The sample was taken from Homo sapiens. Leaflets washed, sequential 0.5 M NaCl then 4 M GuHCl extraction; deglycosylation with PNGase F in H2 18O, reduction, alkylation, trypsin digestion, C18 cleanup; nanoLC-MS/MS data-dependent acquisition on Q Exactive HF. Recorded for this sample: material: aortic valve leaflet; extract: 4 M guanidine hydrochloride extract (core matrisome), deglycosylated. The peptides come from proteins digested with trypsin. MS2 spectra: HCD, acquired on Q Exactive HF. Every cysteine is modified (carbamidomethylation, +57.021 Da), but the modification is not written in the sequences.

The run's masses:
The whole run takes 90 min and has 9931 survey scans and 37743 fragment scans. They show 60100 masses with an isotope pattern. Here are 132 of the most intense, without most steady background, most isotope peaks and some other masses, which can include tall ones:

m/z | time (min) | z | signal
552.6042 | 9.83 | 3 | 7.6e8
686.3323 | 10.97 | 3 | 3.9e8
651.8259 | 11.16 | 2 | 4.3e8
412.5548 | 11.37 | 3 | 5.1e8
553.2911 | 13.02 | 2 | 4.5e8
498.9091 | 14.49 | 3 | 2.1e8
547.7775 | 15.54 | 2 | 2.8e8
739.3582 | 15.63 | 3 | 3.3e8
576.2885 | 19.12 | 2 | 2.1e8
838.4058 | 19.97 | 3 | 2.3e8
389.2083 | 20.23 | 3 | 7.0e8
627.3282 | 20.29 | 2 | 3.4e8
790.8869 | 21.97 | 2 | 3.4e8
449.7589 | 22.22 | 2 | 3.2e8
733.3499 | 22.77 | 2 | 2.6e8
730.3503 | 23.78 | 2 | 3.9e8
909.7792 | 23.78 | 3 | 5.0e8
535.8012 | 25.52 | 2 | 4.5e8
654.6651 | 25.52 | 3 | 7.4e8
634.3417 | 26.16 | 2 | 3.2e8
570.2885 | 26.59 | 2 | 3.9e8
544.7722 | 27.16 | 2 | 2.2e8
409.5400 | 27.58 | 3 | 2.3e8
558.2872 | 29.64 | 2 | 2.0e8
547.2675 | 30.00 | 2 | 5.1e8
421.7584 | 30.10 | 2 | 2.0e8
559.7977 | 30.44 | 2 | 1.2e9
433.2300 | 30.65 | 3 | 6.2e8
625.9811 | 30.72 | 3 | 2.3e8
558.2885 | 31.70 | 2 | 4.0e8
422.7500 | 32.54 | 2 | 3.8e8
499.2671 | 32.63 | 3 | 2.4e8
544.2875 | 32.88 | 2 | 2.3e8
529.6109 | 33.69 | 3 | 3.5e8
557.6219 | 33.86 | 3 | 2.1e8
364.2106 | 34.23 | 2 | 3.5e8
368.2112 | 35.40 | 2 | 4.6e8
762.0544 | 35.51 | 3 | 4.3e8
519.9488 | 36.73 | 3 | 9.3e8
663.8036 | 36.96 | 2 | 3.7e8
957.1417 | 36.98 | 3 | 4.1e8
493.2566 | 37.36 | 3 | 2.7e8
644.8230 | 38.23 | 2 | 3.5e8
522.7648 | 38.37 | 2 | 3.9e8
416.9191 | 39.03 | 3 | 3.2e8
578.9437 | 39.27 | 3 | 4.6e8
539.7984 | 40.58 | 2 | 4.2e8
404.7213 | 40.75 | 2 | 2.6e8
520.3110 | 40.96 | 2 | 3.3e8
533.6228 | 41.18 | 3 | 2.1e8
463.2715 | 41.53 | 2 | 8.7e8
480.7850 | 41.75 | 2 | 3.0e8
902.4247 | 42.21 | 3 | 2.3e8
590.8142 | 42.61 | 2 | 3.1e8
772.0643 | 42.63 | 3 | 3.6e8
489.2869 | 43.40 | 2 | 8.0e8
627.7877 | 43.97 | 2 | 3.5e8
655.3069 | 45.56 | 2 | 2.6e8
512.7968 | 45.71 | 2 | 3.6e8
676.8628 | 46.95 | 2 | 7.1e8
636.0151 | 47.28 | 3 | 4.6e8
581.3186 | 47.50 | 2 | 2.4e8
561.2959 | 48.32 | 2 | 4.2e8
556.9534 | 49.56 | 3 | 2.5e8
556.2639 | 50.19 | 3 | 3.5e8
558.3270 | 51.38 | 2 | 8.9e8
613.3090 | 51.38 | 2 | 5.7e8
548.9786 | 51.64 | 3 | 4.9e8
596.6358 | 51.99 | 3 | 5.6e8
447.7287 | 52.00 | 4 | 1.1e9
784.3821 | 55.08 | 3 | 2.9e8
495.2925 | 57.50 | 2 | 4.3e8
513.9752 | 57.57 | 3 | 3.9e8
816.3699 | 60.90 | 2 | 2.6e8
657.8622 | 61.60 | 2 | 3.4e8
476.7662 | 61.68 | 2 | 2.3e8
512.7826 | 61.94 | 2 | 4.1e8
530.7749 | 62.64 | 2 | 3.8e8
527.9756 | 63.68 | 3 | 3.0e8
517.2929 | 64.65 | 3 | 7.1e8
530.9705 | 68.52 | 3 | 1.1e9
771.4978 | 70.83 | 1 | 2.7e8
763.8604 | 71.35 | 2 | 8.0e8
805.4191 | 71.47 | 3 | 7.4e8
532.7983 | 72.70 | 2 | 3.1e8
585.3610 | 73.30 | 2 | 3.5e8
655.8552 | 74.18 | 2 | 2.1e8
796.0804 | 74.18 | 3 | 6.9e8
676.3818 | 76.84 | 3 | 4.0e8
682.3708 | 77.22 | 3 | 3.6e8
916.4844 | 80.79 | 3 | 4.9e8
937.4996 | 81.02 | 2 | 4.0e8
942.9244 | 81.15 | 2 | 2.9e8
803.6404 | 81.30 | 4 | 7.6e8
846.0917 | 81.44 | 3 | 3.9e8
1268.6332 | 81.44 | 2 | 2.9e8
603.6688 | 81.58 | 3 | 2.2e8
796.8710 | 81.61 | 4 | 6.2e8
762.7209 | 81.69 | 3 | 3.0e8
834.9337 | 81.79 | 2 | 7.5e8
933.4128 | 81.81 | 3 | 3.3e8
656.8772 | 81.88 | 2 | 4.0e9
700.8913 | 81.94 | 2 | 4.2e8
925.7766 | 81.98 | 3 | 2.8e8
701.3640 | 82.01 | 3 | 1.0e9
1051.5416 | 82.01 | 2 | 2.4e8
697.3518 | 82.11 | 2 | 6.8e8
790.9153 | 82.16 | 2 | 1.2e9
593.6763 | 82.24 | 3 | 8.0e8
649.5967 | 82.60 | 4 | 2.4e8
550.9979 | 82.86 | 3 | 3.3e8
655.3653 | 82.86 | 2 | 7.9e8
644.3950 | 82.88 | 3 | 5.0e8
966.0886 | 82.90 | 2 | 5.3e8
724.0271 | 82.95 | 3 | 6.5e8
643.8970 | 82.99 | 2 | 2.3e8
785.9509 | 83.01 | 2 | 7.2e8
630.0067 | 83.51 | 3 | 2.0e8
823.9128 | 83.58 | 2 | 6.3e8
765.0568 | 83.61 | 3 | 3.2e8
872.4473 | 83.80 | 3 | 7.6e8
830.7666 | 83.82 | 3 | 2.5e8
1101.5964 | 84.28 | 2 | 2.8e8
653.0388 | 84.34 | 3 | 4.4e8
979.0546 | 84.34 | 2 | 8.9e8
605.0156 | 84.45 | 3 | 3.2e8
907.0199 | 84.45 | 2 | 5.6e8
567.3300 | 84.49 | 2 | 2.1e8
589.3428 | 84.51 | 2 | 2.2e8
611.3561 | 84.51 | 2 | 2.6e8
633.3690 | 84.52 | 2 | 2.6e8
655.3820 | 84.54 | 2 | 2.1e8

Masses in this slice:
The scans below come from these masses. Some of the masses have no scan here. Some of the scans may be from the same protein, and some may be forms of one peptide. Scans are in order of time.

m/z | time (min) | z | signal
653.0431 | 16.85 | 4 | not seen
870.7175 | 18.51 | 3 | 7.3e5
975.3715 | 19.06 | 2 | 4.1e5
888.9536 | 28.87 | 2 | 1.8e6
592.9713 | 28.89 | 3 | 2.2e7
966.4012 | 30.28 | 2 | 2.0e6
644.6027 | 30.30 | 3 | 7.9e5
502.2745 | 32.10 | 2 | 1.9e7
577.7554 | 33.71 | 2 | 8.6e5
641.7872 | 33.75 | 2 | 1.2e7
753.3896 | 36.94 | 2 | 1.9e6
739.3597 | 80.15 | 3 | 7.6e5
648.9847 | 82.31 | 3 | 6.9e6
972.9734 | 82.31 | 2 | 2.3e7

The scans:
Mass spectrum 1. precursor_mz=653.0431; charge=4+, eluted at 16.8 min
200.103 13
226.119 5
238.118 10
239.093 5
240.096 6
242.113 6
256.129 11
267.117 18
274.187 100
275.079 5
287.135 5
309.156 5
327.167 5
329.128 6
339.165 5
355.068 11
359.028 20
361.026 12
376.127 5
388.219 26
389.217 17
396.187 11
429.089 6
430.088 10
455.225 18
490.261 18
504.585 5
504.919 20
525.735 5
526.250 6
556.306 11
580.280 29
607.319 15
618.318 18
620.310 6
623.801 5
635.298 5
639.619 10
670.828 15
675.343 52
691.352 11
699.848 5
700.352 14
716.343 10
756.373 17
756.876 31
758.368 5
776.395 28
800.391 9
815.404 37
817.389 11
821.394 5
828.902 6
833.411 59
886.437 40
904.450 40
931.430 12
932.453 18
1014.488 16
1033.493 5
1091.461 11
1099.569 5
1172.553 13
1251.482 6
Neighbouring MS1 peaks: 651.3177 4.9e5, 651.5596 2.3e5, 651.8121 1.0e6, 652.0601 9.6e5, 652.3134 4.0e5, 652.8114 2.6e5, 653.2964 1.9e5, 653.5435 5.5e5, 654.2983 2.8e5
Annotation: [(200.103, "internal AQ"), (238.118, "internal PAS-H2O"), (256.129, "internal PAS"), (274.187, "y_2+"), (275.079, "internal GGC"), (287.135, "internal SAQ"), (327.167, "internal PASA"), (329.128, "internal CPA"), (376.127, "internal CTGG"), (389.217, "y_3+"), (455.225, "internal PASAQ"), (490.261, "y_4+"), (556.306, "b_5+"), (618.318, "y_5+"), (670.828, "y_14-H2O++"), (675.343, "y_6+"), (716.343, "b_6+"), (758.368, "y_7-H2O+"), (776.395, "y_7+"), (815.404, "y_8-H2O+"), (817.389, "b_7+"), (833.411, "y_8+"), (886.437, "y_9-H2O+"), (904.450, "y_9+"), (931.430, "b_9+"), (1014.488, "y_10-H2O+"), (1091.461, "b_10+"), (1172.553, "y_12-H2O+"), (1251.482, "b_11+")]
Leading candidate: GLKEQCTGGCCPASAQAGTGQTDVR
Match probability: 99%
Source protein: Tenascin-X (TNXB, P22105)

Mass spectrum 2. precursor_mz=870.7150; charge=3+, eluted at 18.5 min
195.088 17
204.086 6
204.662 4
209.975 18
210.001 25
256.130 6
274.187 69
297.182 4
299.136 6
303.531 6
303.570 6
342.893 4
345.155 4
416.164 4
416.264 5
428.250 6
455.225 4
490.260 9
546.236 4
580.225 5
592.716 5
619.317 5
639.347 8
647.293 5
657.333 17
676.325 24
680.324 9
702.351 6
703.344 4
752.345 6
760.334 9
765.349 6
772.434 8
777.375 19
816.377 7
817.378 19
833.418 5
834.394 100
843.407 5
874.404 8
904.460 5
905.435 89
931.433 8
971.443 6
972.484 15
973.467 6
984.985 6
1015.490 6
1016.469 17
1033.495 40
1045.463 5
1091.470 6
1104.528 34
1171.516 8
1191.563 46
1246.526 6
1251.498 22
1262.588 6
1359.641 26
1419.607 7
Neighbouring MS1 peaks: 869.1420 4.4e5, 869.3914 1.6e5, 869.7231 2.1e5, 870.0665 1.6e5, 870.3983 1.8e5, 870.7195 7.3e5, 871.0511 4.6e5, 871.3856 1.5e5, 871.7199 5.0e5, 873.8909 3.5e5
Relative to scan 1, this peptide measures about 0.98 Da heavier. Recurring here: scan 1's b_7+, b_9+, b_10+, b_11+, y_2+ and y_4+. Moved by the same mass: that scan's y_6+ to 676.325, y_7+ to 777.375, y_8+ to 834.394, y_9+ to 905.435.
Annotation: [(256.130, "internal PAS"), (274.187, "y_2+"), (428.250, "b_4+"), (455.225, "internal PASAQ"), (490.260, "y_4+"), (546.236, "b_10++"), (676.325, "y_6+"), (680.324, "y_14++"), (760.334, "y_15++"), (777.375, "y_7+"), (816.377, "y_8-H2O+"), (817.378, "b_7+"), (834.394, "y_8+"), (874.404, "b_8+"), (905.435, "y_9+"), (931.433, "b_9+"), (1015.490, "y_10-H2O+"), (1016.469, "y_10-NH3+"), (1033.495, "y_10+"), (1091.470, "b_10+"), (1104.528, "y_11+"), (1191.563, "y_12+"), (1251.498, "b_11+"), (1262.588, "y_13+"), (1359.641, "y_14+"), (1419.607, "b_13+")]
Leading candidate: GLKEQCTGGCCPASAQAGTGQ(+0.98)TDVR
Match probability: 95%
Source protein: Tenascin-X (TNXB, P22105)

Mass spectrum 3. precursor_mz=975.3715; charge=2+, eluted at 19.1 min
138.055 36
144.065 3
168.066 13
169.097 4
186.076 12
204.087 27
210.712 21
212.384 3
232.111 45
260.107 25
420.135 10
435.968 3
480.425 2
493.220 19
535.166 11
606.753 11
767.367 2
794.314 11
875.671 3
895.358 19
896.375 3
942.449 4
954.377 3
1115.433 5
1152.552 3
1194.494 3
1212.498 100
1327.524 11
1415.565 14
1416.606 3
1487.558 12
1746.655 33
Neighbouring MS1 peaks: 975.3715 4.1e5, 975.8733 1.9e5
Annotation: [(138.055, "oxonium HexNAc fragment"), (144.065, "oxonium HexNAc fragment"), (168.066, "oxonium HexNAc-2H2O"), (186.076, "oxonium HexNAc-H2O"), (204.087, "oxonium HexNAc"), (232.111, "a_2+"), (260.107, "b_2+"), (420.135, "b_3+"), (493.220, "y_4+"), (535.166, "b_4+"), (606.753, "y_11++"), (794.314, "y_7+"), (895.358, "y_8+"), (1194.494, "y_11-H2O+"), (1212.498, "y_11+"), (1327.524, "y_12+"), (1487.558, "y_13+"), (1746.655, "Y0+")]
Leading candidate: CVCDPGYTGEDCGTR, carrying O-linked sugar of composition HexNAc1 (+203.079 Da) at an undetermined site
Match probability: 90%
Source protein: Tenascin-X (TNXB, P22105)

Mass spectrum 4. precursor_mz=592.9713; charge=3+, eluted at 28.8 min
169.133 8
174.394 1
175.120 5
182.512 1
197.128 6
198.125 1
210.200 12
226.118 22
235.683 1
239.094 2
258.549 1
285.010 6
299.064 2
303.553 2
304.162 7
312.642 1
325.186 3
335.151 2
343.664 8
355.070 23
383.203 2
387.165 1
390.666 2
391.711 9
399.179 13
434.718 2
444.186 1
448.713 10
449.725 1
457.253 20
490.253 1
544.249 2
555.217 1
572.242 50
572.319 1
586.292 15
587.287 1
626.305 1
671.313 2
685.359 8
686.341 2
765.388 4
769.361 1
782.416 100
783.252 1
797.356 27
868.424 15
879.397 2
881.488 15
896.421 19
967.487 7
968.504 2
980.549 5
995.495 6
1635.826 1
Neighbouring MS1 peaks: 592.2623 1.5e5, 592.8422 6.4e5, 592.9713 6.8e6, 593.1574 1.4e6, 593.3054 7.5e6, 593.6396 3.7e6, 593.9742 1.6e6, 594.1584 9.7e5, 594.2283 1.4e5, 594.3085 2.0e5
Annotation: [(169.133, "internal VP-CO"), (175.120, "y_1+"), (197.128, "internal VP"), (198.125, "internal QP-CO"), (226.118, "internal QP"), (325.186, "internal PQV"), (335.151, "b_6++"), (383.203, "y_3-NH3+"), (387.165, "b_3+"), (390.666, "b_7-NH3++"), (391.711, "y_7++"), (399.179, "b_7++"), (444.186, "b_4+"), (448.713, "b_8++"), (457.253, "y_4+"), (544.249, "a_5+"), (555.217, "b_5-NH3+"), (572.242, "b_5+"), (586.292, "y_5+"), (587.287, "precursor-NH3+++"), (685.359, "y_6+"), (765.388, "y_7-NH3+"), (769.361, "a_7+"), (782.416, "y_7+"), (797.356, "b_7+"), (868.424, "a_8+"), (879.397, "b_8-NH3+"), (881.488, "y_8+"), (896.421, "b_8+"), (980.549, "y_9+"), (995.495, "b_9+")]
Leading candidate: DRDGQPQVVPVEGPQR
Match probability: 99%
Source protein: Tenascin-X (TNXB, P22105)

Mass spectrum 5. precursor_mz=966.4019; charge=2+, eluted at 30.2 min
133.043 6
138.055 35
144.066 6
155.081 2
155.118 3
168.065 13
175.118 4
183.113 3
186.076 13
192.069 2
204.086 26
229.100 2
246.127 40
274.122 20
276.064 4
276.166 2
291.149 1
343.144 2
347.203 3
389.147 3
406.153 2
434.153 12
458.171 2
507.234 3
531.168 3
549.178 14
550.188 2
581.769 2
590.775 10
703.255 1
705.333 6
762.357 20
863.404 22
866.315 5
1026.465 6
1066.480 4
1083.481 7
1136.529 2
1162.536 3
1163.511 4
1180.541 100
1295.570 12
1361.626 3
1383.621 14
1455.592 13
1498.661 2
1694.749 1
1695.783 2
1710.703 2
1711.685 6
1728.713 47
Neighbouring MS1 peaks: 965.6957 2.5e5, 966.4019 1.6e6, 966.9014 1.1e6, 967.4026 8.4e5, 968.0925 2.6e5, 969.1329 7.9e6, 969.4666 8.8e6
Annotation: [(133.043, "a_1+"), (138.055, "oxonium HexNAc fragment"), (144.066, "oxonium HexNAc fragment"), (155.081, "internal PG"), (168.065, "oxonium HexNAc-2H2O"), (175.118, "y_1+"), (186.076, "oxonium HexNAc-H2O"), (204.086, "oxonium HexNAc"), (246.127, "a_2+"), (274.122, "b_2+"), (276.064, "internal CD"), (276.166, "y_2+"), (347.203, "y_3+"), (389.147, "internal LCD"), (406.153, "a_3+"), (434.153, "b_3+"), (507.234, "y_4+"), (531.168, "b_4-H2O+"), (549.178, "b_4+"), (581.769, "y_11-H2O++"), (590.775, "y_11++"), (703.255, "b_6+"), (705.333, "y_6+"), (762.357, "y_7+"), (863.404, "y_8+"), (866.315, "b_7+"), (1026.465, "y_9+"), (1083.481, "y_10+"), (1162.536, "y_11-H2O+"), (1163.511, "y_11-NH3+"), (1180.541, "y_11+"), (1295.570, "y_12+"), (1455.592, "y_13+"), (1728.713, "Y0+")]
Leading candidate: CLCDPGYTGPTCATR with O-linked sugar of composition HexNAc1 (+203.079 Da) (unlocalised)
Match probability: 90%
Source protein: Tenascin-X (TNXB, P22105)

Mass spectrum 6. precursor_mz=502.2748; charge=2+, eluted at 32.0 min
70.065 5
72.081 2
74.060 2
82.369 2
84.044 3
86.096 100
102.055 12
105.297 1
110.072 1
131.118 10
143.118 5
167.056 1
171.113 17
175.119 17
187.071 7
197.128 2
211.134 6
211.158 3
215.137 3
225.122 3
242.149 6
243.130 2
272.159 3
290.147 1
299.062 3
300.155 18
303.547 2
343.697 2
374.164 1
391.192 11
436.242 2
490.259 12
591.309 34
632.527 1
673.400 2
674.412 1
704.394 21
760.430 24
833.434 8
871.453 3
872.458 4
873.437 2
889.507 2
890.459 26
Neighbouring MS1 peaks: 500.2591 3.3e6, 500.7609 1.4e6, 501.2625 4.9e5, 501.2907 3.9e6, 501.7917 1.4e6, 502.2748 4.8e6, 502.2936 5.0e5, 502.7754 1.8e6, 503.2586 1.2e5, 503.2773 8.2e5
Annotation: [(72.081, "Imm-V"), (74.060, "Imm-T"), (84.044, "Imm-E-H2O"), (86.096, "Imm-L/I"), (102.055, "Imm-E"), (143.118, "a_2+"), (171.113, "b_2+"), (175.119, "y_1+"), (187.071, "internal GE"), (197.128, "internal LT-H2O"), (215.137, "internal LT"), (272.159, "a_3+"), (290.147, "y_2+"), (300.155, "b_3+"), (343.697, "y_6-H2O++"), (374.164, "y_3-NH3+"), (391.192, "y_3+"), (490.259, "y_4+"), (591.309, "y_5+"), (704.394, "y_6+"), (833.434, "y_7+"), (873.437, "y_8-NH3+"), (890.459, "y_8+")]
Leading candidate: LGELTVTDR
Match probability: 99%
Source protein: Tenascin-X (TNXB, P22105)

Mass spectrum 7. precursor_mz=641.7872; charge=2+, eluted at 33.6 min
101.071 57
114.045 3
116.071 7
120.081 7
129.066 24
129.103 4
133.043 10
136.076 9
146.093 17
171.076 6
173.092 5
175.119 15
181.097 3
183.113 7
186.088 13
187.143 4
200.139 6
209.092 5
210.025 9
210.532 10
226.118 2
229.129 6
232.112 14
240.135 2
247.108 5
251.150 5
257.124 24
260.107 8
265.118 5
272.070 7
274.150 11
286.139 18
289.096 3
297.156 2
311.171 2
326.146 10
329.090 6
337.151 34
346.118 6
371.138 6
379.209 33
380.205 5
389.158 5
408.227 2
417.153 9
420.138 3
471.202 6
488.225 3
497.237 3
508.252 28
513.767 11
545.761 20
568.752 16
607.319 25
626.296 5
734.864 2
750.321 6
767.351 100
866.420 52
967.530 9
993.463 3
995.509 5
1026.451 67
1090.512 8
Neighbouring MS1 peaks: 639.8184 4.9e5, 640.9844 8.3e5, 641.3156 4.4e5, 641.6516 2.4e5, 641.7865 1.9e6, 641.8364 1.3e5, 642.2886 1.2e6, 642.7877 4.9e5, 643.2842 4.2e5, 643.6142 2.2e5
Annotation: [(101.071, "a_2+"), (120.081, "Imm-F"), (129.066, "b_2+"), (133.043, "Imm-C(cam)"), (175.119, "y_1+"), (186.088, "internal GQ"), (229.129, "a_3+"), (232.112, "internal CV-CO"), (257.124, "b_3+"), (260.107, "internal CV"), (286.139, "internal VEG"), (289.096, "internal QC"), (346.118, "internal GQC"), (379.209, "y_3+"), (389.158, "a_4+"), (417.153, "b_4+"), (420.138, "internal CVC"), (508.252, "y_4+"), (568.752, "y_9-H2O++"), (607.319, "y_5+"), (750.321, "y_6-NH3+"), (767.351, "y_6+"), (866.420, "y_7+"), (1026.451, "y_8+")]
Leading candidate: AGQCVCVEGFR
Match probability: 99%
Source protein: Tenascin-X (TNXB, P22105)

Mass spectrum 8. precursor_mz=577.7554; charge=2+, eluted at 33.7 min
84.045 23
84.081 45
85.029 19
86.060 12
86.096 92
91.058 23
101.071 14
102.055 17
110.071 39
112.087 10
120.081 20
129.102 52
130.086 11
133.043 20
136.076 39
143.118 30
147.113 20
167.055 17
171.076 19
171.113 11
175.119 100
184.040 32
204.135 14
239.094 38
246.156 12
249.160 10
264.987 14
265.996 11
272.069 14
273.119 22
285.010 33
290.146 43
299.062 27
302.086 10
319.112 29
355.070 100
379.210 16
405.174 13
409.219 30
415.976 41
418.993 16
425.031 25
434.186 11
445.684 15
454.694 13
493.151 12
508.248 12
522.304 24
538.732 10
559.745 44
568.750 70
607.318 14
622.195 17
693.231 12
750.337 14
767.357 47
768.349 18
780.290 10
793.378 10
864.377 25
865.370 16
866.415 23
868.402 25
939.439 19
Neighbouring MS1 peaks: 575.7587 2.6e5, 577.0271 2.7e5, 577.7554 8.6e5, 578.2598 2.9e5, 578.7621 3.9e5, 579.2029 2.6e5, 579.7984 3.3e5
Relative to scan 7, the neutral mass is about 128.06 Da lighter. Shared peaks include that scan's y_1+, y_3+, y_4+, y_5+, y_6+ and y_7+.
Annotation: [(84.045, "Imm-E-H2O"), (101.071, "a_1+"), (102.055, "Imm-E"), (112.087, "Imm-R-NH3"), (120.081, "Imm-F"), (133.043, "Imm-C(cam)"), (175.119, "y_1+"), (272.069, "b_2-NH3+"), (379.210, "y_3+"), (508.248, "y_4+"), (568.750, "precursor-H2O++"), (607.318, "y_5+"), (750.337, "y_6-NH3+"), (767.357, "y_6+"), (866.415, "y_7+")]
Leading candidate: QCVCVEGFR
Match probability: 99%
Source protein: Tenascin-X (TNXB, P22105)

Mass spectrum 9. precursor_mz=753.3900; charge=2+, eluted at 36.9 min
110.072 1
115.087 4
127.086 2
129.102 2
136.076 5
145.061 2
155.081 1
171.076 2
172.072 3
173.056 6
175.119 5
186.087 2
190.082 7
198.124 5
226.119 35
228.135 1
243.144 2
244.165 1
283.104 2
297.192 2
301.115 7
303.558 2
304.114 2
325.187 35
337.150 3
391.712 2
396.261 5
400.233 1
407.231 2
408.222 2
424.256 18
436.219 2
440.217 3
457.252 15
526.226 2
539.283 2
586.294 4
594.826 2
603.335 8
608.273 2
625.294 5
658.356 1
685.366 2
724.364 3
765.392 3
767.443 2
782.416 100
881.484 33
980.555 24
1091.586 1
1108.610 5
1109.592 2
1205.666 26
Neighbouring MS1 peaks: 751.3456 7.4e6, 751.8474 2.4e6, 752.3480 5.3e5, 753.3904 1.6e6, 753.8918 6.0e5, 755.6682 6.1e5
Relative to scan 4, the neutral mass is about 271.13 Da lighter. Recurring here: that scan's y_1+, y_4+, y_5+, y_6+, y_7+, y_7++, y_8+ and y_9+. Shifted by that mass: that scan's b_4+ to 173.056 (b_2+ here), b_5+ to 301.115 (b_3+ here), b_7+ to 526.226 (b_5+ here), b_8+ to 625.294 (b_6+ here), b_9+ to 724.364 (b_7+ here).
Annotation: [(127.086, "internal GP-CO"), (145.061, "a_2+"), (155.081, "internal GP"), (173.056, "b_2+"), (175.119, "y_1+"), (186.087, "internal GQ"), (198.124, "internal QP-CO"), (226.119, "internal QP"), (228.135, "internal QV"), (283.104, "b_3-H2O+"), (301.115, "b_3+"), (325.187, "internal PQV"), (391.712, "y_7++"), (400.233, "y_3+"), (424.256, "internal PQVV"), (457.252, "y_4+"), (526.226, "b_5+"), (586.294, "y_5+"), (594.826, "y_11-NH3++"), (603.335, "y_11++"), (608.273, "b_6-NH3+"), (625.294, "b_6+"), (658.356, "y_12-H2O++"), (685.366, "y_6+"), (724.364, "b_7+"), (765.392, "y_7-NH3+"), (782.416, "y_7+"), (881.484, "y_8+"), (980.555, "y_9+"), (1091.586, "y_10-NH3+"), (1108.610, "y_10+"), (1205.666, "y_11+")]
Leading candidate: DGQPQVVPVEGPQR
Match probability: 99%
Source protein: Tenascin-X (TNXB, P22105)

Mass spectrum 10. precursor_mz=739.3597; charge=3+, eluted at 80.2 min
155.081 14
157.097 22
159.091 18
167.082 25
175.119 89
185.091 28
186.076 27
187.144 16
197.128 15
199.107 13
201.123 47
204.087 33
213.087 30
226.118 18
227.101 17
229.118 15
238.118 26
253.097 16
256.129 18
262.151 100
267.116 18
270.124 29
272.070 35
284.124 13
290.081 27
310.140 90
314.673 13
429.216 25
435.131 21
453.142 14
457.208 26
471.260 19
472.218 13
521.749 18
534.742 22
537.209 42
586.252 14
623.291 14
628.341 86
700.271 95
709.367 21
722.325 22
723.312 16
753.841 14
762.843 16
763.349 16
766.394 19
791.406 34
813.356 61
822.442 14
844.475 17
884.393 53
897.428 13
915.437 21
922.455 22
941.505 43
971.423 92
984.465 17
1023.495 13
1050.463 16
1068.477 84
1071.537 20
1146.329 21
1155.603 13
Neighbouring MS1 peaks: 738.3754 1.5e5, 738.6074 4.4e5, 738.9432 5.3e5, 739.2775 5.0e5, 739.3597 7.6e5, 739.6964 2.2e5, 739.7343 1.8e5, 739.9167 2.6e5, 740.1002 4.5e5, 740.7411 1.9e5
Annotation: [(159.091, "Imm-W"), (175.119, "y_1+"), (270.124, "b_2-H2O+"), (709.367, "y_5+"), (822.442, "y_6+"), (915.437, "y_15++"), (1155.603, "y_9+")]
Leading candidate: WTVPEGEFDSFVIQYKDR
Match probability: 90%
Source protein: Tenascin-X (TNXB, P22105)

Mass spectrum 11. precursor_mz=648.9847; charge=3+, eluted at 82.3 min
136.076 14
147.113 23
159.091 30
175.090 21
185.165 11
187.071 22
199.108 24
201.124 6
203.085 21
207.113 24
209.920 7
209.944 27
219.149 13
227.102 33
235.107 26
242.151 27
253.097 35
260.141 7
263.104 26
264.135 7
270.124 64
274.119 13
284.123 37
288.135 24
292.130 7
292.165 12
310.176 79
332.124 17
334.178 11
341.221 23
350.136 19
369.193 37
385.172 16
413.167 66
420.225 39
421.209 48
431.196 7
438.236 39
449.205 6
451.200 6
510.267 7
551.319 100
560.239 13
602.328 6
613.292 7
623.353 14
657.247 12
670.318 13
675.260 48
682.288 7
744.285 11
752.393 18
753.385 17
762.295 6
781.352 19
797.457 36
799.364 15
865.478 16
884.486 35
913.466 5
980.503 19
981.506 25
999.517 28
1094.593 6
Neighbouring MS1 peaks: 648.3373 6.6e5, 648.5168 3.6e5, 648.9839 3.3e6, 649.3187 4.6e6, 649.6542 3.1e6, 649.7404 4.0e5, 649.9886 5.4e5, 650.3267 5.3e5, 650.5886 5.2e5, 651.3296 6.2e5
Relative to scan 10, the neutral mass is about 271.12 Da lighter. Moved by the same mass: scan 10's y_5+ to 438.236 (y_3+ here), y_6+ to 551.319 (y_4+ here), y_9+ to 884.486 (y_7+ here).
Annotation: [(136.076, "Imm-Y"), (147.113, "y_1+"), (159.091, "Imm-W"), (187.071, "internal EG"), (199.108, "internal PE-CO"), (201.124, "internal TV"), (207.113, "internal SF-CO"), (227.102, "internal PE"), (235.107, "internal SF"), (242.151, "internal IQ"), (260.141, "a_2+"), (263.104, "internal FD"), (264.135, "internal QY-CO"), (270.124, "b_2-H2O+"), (284.123, "internal PEG"), (288.135, "b_2+"), (292.130, "internal QY"), (292.165, "y_2-H2O+"), (310.176, "y_2+"), (332.124, "internal FDS-H2O"), (334.178, "internal SFV"), (341.221, "internal VIQ"), (350.136, "internal FDS"), (369.193, "b_3-H2O+"), (413.167, "internal PEGE"), (420.225, "y_3-H2O+"), (421.209, "y_3-NH3+"), (438.236, "y_3+"), (449.205, "internal DSFV"), (551.319, "y_4+"), (560.239, "internal PEGEF"), (613.292, "b_5+"), (670.318, "b_6+"), (675.260, "internal PEGEFD"), (781.352, "b_7-H2O+"), (797.457, "y_6+"), (799.364, "b_7+"), (884.486, "y_7+"), (981.506, "y_8-H2O+"), (999.517, "y_8+")]
Leading candidate: WTVPEGEFDSFVIQYK
Match probability: 99%
Source protein: Tenascin-X (TNXB, P22105)

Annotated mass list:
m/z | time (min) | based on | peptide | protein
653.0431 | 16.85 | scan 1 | GLKEQCTGGCCPASAQAGTGQTDVR | TNXB
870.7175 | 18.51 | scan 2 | GLKEQCTGGCCPASAQAGTGQ(+0.98)TDVR | TNXB
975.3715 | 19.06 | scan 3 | CVCDPGYTGEDCGTR, carrying O-linked sugar of composition HexNAc1 (+203.079 Da) at an undetermined site | TNXB
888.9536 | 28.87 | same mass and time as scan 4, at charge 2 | DRDGQPQVVPVEGPQR | TNXB
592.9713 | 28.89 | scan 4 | DRDGQPQVVPVEGPQR | TNXB
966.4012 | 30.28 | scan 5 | CLCDPGYTGPTCATR plus O-linked sugar of composition HexNAc1 (+203.079 Da), site not determined | TNXB
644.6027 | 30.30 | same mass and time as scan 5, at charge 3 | CLCDPGYTGPTCATR with O-linked sugar of composition HexNAc1 (+203.079 Da) (unlocalised) | TNXB
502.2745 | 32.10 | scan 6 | LGELTVTDR | TNXB
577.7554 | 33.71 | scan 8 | QCVCVEGFR | TNXB
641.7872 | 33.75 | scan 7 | AGQCVCVEGFR | TNXB
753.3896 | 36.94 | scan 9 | DGQPQVVPVEGPQR | TNXB
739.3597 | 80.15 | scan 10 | WTVPEGEFDSFVIQYKDR | TNXB
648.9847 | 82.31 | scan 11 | WTVPEGEFDSFVIQYK | TNXB
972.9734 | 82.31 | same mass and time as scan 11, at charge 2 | WTVPEGEFDSFVIQYK | TNXB

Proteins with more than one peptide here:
- Scans 1, 2, 3, 4, 5, 6, 7, 8, 9, 10 and 11: 10 peptides of Tenascin-X (TNXB, P22105). These scans cover residues 116-140, 326-340, 636-650, 700-710, 1065-1073 and 1082-1113 of its 4244 residues.